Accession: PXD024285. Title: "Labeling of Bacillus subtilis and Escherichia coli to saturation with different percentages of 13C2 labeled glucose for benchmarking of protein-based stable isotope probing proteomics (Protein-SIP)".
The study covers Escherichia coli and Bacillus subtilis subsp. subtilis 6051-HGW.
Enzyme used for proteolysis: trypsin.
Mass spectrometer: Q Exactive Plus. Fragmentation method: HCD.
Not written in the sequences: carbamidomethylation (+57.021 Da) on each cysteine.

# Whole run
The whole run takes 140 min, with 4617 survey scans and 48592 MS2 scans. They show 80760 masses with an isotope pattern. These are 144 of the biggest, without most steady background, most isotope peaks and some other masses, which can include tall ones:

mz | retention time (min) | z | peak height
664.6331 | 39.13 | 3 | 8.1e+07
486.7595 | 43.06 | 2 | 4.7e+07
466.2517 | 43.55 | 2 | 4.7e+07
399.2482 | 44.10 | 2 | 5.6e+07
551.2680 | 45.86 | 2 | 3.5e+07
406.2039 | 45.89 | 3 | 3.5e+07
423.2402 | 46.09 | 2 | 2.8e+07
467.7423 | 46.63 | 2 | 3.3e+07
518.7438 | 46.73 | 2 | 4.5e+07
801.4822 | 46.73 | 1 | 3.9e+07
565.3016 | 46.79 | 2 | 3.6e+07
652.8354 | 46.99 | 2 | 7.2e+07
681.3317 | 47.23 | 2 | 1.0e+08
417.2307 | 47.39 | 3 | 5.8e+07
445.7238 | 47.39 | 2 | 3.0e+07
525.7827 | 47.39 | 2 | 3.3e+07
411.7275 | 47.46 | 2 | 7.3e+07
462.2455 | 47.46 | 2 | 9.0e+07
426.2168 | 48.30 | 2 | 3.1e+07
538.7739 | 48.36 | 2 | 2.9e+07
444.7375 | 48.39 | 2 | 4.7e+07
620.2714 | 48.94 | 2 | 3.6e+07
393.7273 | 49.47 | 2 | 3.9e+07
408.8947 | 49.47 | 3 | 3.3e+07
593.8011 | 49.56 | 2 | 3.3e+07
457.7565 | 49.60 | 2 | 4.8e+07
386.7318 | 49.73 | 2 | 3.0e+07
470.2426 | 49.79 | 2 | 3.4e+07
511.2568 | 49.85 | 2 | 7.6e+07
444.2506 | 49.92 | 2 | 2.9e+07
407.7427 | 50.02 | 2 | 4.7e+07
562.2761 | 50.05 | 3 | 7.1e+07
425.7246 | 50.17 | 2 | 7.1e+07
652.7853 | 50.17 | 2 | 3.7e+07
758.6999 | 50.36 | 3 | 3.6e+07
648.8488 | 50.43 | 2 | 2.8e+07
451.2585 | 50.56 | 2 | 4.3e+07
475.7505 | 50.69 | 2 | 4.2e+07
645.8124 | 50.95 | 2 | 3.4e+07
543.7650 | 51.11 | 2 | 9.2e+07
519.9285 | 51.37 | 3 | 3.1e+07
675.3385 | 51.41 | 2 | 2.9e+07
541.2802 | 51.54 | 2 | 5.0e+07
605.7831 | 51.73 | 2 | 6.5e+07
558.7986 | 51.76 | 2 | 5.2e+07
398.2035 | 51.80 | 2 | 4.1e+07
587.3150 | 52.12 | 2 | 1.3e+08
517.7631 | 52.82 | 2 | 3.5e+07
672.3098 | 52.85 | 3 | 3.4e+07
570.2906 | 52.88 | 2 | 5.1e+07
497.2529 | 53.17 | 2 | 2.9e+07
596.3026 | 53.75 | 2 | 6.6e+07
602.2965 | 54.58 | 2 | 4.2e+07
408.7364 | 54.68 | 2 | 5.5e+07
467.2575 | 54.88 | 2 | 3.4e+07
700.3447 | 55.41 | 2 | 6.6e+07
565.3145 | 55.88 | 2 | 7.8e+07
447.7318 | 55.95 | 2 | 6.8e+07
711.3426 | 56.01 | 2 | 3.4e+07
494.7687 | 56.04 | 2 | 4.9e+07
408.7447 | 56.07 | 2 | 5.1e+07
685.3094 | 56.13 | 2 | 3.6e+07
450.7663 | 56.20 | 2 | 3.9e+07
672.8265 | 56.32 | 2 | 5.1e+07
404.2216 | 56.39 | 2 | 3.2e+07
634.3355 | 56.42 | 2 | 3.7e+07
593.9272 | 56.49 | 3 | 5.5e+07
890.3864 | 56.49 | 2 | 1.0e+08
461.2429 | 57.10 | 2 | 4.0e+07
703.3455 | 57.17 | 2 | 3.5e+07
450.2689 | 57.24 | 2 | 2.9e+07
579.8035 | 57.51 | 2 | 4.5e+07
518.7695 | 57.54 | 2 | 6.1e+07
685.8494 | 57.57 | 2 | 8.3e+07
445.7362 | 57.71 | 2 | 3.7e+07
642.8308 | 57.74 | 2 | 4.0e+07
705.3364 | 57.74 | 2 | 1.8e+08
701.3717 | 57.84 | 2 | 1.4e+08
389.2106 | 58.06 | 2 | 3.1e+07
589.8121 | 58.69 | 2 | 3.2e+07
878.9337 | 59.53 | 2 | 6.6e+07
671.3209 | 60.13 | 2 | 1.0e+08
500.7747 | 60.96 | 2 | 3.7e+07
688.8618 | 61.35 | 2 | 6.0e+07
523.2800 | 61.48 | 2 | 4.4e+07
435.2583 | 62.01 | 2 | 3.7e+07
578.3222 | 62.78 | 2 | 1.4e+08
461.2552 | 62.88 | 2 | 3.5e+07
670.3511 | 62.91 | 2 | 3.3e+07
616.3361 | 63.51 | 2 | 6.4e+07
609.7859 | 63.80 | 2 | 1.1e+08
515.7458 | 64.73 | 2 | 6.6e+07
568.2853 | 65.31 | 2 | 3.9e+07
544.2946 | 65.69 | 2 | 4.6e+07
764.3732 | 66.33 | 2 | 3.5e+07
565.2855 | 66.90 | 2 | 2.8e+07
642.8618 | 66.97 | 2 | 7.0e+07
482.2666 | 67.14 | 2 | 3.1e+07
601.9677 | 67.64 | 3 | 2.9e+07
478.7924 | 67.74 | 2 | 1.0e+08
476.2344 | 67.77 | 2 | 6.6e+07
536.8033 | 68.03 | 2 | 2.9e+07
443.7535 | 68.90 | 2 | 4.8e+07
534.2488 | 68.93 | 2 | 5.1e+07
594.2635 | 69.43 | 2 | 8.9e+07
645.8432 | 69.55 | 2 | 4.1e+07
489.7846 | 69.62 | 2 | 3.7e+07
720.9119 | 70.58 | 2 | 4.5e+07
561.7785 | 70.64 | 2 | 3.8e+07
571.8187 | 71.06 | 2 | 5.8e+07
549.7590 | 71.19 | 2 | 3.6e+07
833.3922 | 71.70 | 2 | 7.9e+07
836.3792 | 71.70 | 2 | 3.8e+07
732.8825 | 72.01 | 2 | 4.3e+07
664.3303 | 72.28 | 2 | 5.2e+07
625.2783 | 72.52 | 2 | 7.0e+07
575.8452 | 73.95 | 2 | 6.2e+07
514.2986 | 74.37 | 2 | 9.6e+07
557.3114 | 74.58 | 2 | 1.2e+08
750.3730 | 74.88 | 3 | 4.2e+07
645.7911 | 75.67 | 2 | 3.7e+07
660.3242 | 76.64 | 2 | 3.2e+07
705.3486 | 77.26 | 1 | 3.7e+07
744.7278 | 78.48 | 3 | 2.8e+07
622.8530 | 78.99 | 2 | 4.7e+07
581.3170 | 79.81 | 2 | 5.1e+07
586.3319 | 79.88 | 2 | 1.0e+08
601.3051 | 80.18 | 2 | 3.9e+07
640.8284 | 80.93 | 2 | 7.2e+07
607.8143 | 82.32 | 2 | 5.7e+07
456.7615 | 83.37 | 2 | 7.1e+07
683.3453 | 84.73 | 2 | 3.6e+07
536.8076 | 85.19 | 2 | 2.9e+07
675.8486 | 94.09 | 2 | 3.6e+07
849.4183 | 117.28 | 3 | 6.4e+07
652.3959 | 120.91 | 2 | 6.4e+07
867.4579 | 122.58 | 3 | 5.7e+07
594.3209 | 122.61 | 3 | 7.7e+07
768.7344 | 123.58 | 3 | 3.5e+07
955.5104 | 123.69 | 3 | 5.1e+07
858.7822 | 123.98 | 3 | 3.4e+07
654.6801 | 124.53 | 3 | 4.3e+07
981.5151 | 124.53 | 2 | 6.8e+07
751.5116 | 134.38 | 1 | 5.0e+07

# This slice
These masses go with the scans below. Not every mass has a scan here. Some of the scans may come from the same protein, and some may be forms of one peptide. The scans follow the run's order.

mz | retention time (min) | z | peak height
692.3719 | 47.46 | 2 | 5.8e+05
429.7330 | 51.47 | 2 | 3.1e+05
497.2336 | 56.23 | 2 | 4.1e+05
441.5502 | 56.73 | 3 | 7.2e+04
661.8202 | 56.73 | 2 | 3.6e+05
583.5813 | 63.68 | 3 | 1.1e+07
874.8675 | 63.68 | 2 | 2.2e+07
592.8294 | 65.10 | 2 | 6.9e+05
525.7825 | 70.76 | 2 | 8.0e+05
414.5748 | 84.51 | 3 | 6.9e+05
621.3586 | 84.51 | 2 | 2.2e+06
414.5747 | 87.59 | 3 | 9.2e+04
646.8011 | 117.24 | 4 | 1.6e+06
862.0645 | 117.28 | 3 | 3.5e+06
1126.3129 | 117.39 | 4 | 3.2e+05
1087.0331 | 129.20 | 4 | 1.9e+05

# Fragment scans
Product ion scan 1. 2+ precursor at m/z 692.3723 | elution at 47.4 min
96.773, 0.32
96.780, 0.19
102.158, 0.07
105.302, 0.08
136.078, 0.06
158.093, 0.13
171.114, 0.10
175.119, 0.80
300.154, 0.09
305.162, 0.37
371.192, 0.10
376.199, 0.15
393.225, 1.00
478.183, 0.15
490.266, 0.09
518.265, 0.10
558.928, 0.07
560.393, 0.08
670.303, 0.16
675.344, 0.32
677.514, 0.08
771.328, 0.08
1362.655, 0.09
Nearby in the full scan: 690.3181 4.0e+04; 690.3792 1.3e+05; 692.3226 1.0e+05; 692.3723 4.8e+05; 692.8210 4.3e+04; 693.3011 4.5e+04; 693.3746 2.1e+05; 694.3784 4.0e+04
Proposed peptide: LGEALNIYTPHR (90%)
From: UvrABC system protein C (uvrC, P14951, Bacillus subtilis)
Peak labels:
mz,ion
136.078,Imm-Y
158.093,y1-NH3
171.114,b2
175.119,y1
300.154,b3
371.192,b4

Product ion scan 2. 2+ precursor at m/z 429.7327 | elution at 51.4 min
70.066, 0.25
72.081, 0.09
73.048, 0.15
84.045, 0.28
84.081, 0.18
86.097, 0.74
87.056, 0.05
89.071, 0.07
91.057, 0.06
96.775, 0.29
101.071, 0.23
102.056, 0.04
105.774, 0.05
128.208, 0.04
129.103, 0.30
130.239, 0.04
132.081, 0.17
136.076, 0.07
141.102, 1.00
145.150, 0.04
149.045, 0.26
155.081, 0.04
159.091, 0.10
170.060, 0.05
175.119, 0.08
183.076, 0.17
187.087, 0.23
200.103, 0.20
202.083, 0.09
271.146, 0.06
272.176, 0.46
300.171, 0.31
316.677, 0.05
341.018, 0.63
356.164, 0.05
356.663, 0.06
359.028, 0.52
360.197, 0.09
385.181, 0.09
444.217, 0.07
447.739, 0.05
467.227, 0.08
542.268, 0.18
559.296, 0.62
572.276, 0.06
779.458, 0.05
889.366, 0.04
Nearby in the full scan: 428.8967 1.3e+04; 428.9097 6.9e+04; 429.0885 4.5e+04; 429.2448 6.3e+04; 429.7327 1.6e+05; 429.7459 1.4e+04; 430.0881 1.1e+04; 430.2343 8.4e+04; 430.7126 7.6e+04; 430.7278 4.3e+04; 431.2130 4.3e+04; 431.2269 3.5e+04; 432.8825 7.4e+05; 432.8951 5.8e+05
Proposed peptide: LWQAGQR (70%)
From: Malate:quinone oxidoreductase (mqo, Q8XE45) (or a close relative), if the peptide is right
Peak labels:
mz,ion
84.045,Imm-Q-NH3
86.097,Imm-L/I
101.071,Imm-Q
159.091,Imm-W
175.119,y1
272.176,a2
300.171,b2
360.197,y3
385.181,int. QAGQ
542.268,y5-NH3
559.296,y5

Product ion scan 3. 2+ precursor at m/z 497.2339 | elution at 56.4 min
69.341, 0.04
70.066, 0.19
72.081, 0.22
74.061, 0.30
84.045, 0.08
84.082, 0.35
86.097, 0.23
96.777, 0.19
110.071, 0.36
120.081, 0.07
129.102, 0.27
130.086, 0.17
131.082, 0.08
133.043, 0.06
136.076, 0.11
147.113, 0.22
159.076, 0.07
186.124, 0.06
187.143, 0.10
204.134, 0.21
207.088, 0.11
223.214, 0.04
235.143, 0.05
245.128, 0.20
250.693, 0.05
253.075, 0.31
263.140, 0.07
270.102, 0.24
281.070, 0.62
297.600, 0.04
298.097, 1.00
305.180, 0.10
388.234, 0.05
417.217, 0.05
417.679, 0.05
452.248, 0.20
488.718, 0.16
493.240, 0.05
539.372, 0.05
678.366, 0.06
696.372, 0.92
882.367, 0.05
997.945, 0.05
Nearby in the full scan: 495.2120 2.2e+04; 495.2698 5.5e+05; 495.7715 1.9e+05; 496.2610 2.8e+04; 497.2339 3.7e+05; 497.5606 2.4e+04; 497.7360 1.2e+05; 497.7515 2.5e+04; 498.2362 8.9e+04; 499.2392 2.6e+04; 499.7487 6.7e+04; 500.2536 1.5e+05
Proposed peptide: CHPFFTGK (99%)
From: Large ribosomal subunit protein bL31 (rpmE, P0A7N0)
Peak labels:
mz,ion
70.066,Imm-P
74.061,Imm-T
84.082,Imm-K-NH3
110.071,Imm-H
120.081,Imm-F
129.102,y1-H2O
130.086,y1-NH3
131.082,int. TG-CO
133.043,a1
147.113,y1
159.076,int. TG
186.124,y2-H2O
204.134,y2
245.128,int. PF
270.102,a2
298.097,b2
305.180,y3
417.217,y7++
452.248,y4
488.718,p-NH3++
678.366,y6-H2O
696.372,y6

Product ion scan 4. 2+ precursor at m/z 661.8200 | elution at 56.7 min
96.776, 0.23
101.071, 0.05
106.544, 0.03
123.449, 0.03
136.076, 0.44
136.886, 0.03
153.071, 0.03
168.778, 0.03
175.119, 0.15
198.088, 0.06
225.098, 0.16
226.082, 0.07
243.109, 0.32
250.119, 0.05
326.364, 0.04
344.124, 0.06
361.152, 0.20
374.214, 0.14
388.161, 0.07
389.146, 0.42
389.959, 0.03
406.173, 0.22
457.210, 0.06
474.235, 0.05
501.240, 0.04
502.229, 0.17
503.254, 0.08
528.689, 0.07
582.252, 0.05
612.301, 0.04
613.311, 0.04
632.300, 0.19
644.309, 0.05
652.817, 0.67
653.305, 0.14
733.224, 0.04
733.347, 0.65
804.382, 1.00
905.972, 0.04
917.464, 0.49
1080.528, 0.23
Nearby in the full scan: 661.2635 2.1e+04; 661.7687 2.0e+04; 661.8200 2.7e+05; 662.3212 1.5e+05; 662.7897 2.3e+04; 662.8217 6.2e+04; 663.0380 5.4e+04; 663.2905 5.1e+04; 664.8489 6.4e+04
Proposed peptide: QNYLATEEAQR (99%)
From: Cation efflux system protein CusC (cusC, Q8XBY3)
Peak labels:
mz,ion
101.071,a1
136.076,Imm-Y
175.119,y1
225.098,b2-H2O
226.082,b2-NH3
243.109,b2
374.214,y3
388.161,b3-H2O
389.146,b3-NH3
406.173,b3
501.240,b4-H2O
502.229,b4-NH3
503.254,y4
632.300,y5
652.817,p-H2O++
653.305,p-NH3++
733.347,y6
804.382,y7
917.464,y8
1080.528,y9

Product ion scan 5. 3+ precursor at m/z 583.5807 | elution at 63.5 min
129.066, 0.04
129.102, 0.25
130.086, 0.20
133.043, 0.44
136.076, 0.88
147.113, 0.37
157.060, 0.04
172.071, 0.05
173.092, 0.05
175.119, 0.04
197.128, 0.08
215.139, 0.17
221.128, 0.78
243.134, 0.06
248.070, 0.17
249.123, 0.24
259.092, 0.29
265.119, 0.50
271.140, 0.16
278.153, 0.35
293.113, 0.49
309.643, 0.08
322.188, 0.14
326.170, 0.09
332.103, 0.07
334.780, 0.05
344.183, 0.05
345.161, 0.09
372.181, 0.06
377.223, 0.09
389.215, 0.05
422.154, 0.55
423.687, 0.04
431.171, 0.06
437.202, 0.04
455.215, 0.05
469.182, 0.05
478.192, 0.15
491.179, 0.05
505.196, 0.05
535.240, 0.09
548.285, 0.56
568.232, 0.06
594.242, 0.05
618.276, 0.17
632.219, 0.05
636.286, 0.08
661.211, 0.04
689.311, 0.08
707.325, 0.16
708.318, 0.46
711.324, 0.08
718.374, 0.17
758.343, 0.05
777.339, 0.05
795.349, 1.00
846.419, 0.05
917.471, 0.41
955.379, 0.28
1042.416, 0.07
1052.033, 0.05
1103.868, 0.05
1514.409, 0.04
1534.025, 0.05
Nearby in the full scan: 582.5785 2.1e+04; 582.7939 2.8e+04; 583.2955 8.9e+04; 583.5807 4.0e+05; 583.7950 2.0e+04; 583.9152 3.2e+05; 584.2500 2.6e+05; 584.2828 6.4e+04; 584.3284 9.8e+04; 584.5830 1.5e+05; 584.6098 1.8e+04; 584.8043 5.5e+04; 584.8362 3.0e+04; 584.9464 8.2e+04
Proposed peptide: YEEITASCSCGNVMK (99%)
From: Large ribosomal subunit protein bL31 (rpmE, P0A7N0)
Peak labels:
mz,ion
129.102,y1-H2O
130.086,y1-NH3
133.043,Imm-C(cam)
136.076,Imm-Y
147.113,y1
172.071,int. GN
173.092,int. TA
197.128,int. IT-H2O
215.139,int. IT
243.134,int. EI
248.070,int. SC
259.092,int. EE
265.119,a2
271.140,int. GNV
278.153,y2
293.113,b2
326.170,int. EIT-H2O
332.103,int. CGN
344.183,int. EIT
345.161,int. NVM
377.223,y3
422.154,b3
431.171,int. CGNV
478.192,y8++
535.240,b4
548.285,y5
618.276,b5-H2O
636.286,b5
689.311,b6-H2O
707.325,b6
708.318,y6
777.339,y7-H2O
795.349,y7
955.379,y8
1042.416,y9

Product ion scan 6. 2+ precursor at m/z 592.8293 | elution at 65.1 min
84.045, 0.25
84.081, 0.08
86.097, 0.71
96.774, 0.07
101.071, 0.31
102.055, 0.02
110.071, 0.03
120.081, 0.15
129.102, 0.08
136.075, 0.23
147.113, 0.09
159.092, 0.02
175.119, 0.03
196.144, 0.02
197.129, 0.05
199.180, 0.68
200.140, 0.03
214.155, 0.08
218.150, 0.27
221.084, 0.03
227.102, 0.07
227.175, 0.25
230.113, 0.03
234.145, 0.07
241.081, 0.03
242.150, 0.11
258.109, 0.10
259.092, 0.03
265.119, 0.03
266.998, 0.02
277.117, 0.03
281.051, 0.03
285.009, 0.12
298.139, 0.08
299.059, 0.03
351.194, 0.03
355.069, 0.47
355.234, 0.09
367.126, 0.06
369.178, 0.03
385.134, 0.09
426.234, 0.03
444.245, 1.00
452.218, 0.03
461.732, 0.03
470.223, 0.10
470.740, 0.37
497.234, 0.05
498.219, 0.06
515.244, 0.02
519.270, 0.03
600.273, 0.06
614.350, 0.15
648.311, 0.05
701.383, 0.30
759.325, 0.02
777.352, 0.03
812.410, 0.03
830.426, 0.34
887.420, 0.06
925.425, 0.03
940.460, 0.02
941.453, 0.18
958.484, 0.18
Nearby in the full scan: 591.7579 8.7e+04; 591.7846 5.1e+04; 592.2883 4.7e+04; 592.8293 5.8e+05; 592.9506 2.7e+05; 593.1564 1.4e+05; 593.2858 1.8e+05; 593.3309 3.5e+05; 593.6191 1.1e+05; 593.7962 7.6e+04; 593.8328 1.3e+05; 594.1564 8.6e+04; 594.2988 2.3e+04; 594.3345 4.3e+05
Proposed peptide: LLQESGIPEAK (99%)
From: Malate:quinone oxidoreductase (mqo, Q8XE45)
Peak labels:
mz,ion
84.045,Imm-E-H2O
84.081,Imm-K-NH3
86.097,Imm-L/I
101.071,Imm-Q
102.055,Imm-E
129.102,y1-H2O
147.113,y1
199.180,a2
200.140,y2-H2O
214.155,int. LQ-CO
218.150,y2
227.102,int. PE
227.175,b2
230.113,int. QE-CO
242.150,int. LQ
258.109,int. QE
298.139,int. PEA
351.194,y7++
355.234,b3
426.234,y4-H2O
444.245,y4
470.740,y9-H2O++
614.350,y6
701.383,y7
812.410,y8-H2O
830.426,y8
941.453,y9-NH3
958.484,y9

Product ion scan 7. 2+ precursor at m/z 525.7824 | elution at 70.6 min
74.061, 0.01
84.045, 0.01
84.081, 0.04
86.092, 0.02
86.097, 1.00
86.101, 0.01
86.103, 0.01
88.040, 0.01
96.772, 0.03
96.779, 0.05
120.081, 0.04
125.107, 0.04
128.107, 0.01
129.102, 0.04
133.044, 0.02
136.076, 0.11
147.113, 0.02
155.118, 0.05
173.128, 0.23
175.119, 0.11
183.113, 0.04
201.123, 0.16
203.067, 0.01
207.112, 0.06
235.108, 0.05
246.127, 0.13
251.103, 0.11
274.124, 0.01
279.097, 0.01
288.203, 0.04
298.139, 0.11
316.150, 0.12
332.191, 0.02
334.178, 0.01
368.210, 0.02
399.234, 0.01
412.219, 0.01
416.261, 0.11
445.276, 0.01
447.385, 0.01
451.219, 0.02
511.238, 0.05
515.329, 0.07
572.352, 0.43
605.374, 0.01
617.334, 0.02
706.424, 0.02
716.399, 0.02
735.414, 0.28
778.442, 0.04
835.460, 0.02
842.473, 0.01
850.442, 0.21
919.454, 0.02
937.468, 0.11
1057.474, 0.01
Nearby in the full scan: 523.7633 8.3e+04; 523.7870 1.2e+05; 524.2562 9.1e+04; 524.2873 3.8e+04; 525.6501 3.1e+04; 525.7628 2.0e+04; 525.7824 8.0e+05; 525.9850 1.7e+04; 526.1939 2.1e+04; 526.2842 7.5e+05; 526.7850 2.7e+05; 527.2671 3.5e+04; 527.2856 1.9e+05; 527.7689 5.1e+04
Proposed peptide: LSDYGVQLR (99%)
From: Small ribosomal subunit protein uS4 (rpsD, P0A7W0)
Peak labels:
mz,ion
84.045,Imm-Q-NH3
86.097,Imm-L/I
88.040,Imm-D
136.076,Imm-Y
173.128,a2
175.119,y1
183.113,b2-H2O
201.123,b2
203.067,int. SD
251.103,int. DY-CO
279.097,int. DY
288.203,y2
298.139,b3-H2O
316.150,b3
368.210,y6++
399.234,y3-NH3
416.261,y3
515.329,y4
572.352,y5
735.414,y6
850.442,y7
919.454,y8-H2O
937.468,y8

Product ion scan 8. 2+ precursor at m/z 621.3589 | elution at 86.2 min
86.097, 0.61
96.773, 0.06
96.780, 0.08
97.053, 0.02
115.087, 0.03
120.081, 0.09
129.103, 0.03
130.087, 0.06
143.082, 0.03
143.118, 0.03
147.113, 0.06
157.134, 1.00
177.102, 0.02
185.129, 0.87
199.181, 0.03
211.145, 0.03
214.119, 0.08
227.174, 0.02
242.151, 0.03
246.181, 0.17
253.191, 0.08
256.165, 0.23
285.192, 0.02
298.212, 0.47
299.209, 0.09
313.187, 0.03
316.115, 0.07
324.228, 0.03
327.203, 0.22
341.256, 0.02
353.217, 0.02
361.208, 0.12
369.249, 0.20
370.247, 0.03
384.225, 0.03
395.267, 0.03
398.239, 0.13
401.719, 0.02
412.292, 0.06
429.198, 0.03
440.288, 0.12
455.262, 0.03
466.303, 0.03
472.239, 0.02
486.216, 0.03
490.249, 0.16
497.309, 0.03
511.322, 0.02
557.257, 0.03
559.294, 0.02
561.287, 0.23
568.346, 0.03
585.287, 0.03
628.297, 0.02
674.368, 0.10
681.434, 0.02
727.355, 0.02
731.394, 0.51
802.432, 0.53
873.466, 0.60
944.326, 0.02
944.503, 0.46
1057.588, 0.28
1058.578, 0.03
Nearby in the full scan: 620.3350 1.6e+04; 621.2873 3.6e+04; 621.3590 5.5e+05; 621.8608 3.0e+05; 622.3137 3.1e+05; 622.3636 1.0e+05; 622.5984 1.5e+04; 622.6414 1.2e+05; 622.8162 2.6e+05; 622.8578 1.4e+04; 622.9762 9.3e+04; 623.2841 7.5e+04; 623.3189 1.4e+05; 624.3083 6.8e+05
Proposed peptide: AILAAAGIAEDVK (99%)
From: Small ribosomal subunit protein uS13 (rpsM, P0A7T1)
Peak labels:
mz,ion
86.097,Imm-L/I
115.087,int. AA-CO
129.103,y1-H2O
130.087,y1-NH3
143.082,int. AA
147.113,y1
157.134,a2
185.129,b2
199.181,int. IL-CO
214.119,int. AAA
227.174,int. IL
242.151,int. AGI
246.181,y2
256.165,int. LAA
298.212,b3
313.187,int. AAGI
316.115,int. AED
327.203,int. LAAA
341.256,a4
361.208,y3
369.249,b4
401.719,y8++
412.292,a5
429.198,int. IAED
440.288,b5
472.239,y4-H2O
490.249,y4
511.322,b6
561.287,y5
568.346,b7
674.368,y6
681.434,b8
731.394,y7
802.432,y8
873.466,y9
944.503,y10
1057.588,y11

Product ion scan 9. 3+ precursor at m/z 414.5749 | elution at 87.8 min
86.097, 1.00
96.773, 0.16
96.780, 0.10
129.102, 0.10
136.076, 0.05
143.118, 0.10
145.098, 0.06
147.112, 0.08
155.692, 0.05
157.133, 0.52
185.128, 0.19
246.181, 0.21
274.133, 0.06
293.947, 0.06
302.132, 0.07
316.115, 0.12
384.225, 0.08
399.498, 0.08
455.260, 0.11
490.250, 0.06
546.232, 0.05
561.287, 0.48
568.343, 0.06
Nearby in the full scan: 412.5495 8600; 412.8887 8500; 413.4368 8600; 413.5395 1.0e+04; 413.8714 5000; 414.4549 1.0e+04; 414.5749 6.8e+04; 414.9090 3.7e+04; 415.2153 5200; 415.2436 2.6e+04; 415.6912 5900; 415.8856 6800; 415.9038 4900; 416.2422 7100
Same neutral mass as scan 8, in a different charge state, but 2 min later. Shared peaks include that scan's b2, b7, y1, y2, y4 and y5.
Proposed peptide: AILAAAGIAEDVK (99%)
From: Small ribosomal subunit protein uS13 (rpsM, P0A7T1)
Peak labels:
mz,ion
86.097,Imm-L/I
129.102,y1-H2O
147.112,y1
157.133,a2
185.128,b2
246.181,y2
316.115,int. AED
490.250,y4
561.287,y5
568.343,b7

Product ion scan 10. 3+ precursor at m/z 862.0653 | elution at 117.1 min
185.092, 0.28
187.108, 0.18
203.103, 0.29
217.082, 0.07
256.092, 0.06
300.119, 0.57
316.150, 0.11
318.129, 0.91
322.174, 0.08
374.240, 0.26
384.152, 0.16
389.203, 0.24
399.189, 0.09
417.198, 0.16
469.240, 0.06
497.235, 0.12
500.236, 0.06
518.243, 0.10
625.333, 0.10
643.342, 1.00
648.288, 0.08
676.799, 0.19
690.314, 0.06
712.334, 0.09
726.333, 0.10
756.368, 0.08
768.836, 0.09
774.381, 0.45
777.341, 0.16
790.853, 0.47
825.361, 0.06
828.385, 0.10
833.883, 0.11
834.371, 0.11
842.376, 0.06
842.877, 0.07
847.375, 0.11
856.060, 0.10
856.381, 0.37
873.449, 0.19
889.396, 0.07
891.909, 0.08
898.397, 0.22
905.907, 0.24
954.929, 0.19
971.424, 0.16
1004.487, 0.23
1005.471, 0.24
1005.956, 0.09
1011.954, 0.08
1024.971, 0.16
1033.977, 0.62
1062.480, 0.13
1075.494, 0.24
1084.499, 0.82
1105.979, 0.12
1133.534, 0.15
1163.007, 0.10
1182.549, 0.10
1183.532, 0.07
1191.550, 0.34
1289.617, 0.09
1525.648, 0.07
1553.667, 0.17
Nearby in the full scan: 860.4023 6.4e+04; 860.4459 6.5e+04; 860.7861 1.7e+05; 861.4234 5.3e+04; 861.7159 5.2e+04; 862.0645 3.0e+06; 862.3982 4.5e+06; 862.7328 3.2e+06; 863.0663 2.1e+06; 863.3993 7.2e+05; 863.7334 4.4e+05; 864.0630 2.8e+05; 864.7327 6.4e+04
Proposed peptide: DTTYDEVKTANAAAGHDQAYSDIK (25%)
From: Glycerophosphodiester phosphodiesterase (J5227_00705, A0A8I1WBP9, Bacillus subtilis), if the peptide is right
Peak labels:
mz,ion
217.082,b2
300.119,b3-H2O
316.150,int. SDI
318.129,b3
518.243,b9-H2O++
726.333,b14++
856.060,p-H2O+++
856.381,p-NH3+++
971.424,b19-H2O++
1133.534,y10
1163.007,b22++

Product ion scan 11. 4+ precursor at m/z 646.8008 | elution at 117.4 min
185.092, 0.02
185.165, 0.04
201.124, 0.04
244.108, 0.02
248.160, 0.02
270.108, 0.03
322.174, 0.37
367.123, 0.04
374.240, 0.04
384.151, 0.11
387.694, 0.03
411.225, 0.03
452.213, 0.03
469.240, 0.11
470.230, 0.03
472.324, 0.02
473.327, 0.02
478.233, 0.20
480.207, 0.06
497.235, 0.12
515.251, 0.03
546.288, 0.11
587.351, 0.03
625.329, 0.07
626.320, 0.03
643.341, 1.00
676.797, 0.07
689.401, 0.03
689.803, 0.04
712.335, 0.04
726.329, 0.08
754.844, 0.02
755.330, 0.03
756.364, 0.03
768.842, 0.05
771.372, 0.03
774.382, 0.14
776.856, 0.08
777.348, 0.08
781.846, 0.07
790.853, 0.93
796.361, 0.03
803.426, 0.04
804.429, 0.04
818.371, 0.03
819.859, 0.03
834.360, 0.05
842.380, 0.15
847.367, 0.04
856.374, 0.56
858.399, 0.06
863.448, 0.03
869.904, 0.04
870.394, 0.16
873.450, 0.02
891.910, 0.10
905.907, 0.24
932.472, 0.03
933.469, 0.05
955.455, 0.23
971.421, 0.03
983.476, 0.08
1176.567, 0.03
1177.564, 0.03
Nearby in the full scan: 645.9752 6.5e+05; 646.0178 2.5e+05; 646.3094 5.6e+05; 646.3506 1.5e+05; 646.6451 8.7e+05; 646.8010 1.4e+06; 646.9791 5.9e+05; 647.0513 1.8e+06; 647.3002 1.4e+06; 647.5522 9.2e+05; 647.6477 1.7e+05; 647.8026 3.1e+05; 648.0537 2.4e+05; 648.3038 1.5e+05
Proposed peptide: not identified
Several fragments fit a peptide of similar m/z: ISVMGHGMGIPSCSIYTK (3+, m/z 646.65): b2 201.124, y2 248.160, y3 411.225, y6 771.372, y7 858.399, b9 870.394, y8 955.455, b10 983.476

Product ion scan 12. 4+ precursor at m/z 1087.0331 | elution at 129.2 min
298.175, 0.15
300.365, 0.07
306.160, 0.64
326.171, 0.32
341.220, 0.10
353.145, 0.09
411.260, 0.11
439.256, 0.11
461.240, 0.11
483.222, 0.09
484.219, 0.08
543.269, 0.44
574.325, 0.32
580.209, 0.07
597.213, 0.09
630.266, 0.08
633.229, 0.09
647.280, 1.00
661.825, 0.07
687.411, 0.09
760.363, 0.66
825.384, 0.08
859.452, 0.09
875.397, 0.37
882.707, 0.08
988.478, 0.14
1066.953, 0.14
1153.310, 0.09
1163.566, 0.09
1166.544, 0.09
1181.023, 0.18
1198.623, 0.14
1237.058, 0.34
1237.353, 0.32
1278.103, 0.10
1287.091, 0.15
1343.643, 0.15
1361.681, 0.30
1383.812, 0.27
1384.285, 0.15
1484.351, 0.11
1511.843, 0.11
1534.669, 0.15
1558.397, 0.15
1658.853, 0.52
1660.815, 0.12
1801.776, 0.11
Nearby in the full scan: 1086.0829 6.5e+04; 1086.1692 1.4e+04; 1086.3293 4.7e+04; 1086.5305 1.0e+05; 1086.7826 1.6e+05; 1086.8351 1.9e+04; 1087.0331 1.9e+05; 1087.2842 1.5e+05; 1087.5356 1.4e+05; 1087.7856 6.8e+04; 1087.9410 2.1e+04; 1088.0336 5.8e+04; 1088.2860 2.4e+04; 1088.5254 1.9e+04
Proposed peptide: FSAANIWYGHGTDNPWDEAVQLVLPSLYLPLDIPEDMR selected as M+2 (70%); alternatively FSAANIWYGHGTDNPWDEAVQ[Deamidated]LVLPSLYLPLDIPEDMR selected as M+1 (20%)
The 1 Da shift has two readings: isotope or deamidation.
From: Ribosomal protein uL3 glutamine methyltransferase (prmB, P39199)
Peak labels for the first candidate:
mz,ion
298.175,int. LPS
306.160,y2
326.171,int. PLD
341.220,int. VQL
411.260,int. LPSL
439.256,int. LPLD
461.240,int. PSLY
543.269,y9++
574.325,int. PSLYL
630.266,y5-NH3
647.280,y5
760.363,y6
875.397,y7
988.478,y8
1066.953,b19++
1198.623,y10
1237.058,b22++
1278.103,b23-NH3++
1343.643,y11-H2O
1361.681,y11
1534.669,b14
1658.853,y14

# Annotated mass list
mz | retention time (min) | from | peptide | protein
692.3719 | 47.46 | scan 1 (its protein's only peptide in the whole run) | LGEALNIYTPHR | uvrC (rests on one peptide)
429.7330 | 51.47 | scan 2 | LWQAGQR (uncertain) | mqo (or a close relative), if the peptide is right
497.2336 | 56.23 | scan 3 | CHPFFTGK | rpmE
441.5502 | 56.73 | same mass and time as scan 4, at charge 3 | QNYLATEEAQR | cusC
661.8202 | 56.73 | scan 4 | QNYLATEEAQR | cusC
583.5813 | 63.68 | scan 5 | YEEITASCSCGNVMK | rpmE
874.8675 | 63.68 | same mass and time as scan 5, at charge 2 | YEEITASCSCGNVMK | rpmE
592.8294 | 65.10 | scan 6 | LLQESGIPEAK | mqo
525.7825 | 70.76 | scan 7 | LSDYGVQLR | rpsD
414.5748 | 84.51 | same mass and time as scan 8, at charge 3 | AILAAAGIAEDVK | rpsM
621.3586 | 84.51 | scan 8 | AILAAAGIAEDVK | rpsM
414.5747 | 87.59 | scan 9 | AILAAAGIAEDVK | rpsM
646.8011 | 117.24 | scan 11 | not assigned | -
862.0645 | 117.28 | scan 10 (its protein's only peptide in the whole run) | DTTYDEVKTANAAAGHDQAYSDIK (only a guess) | Glycerophosphodiester phosphodiesterase (A0A8I1WBP9), if the peptide is right (rests on one peptide)
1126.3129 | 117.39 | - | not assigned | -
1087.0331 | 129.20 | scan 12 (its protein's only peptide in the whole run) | FSAANIWYGHGTDNPWDEAVQLVLPSLYLPLDIPEDMR selected as M+2 (uncertain) | prmB (rests on one peptide)

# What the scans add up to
- Scans 3 and 5: 2 peptides of Large ribosomal subunit protein bL31 (rpmE, P0A7N0). These scans cover residues 9-23 and 40-47 of its 70 residues.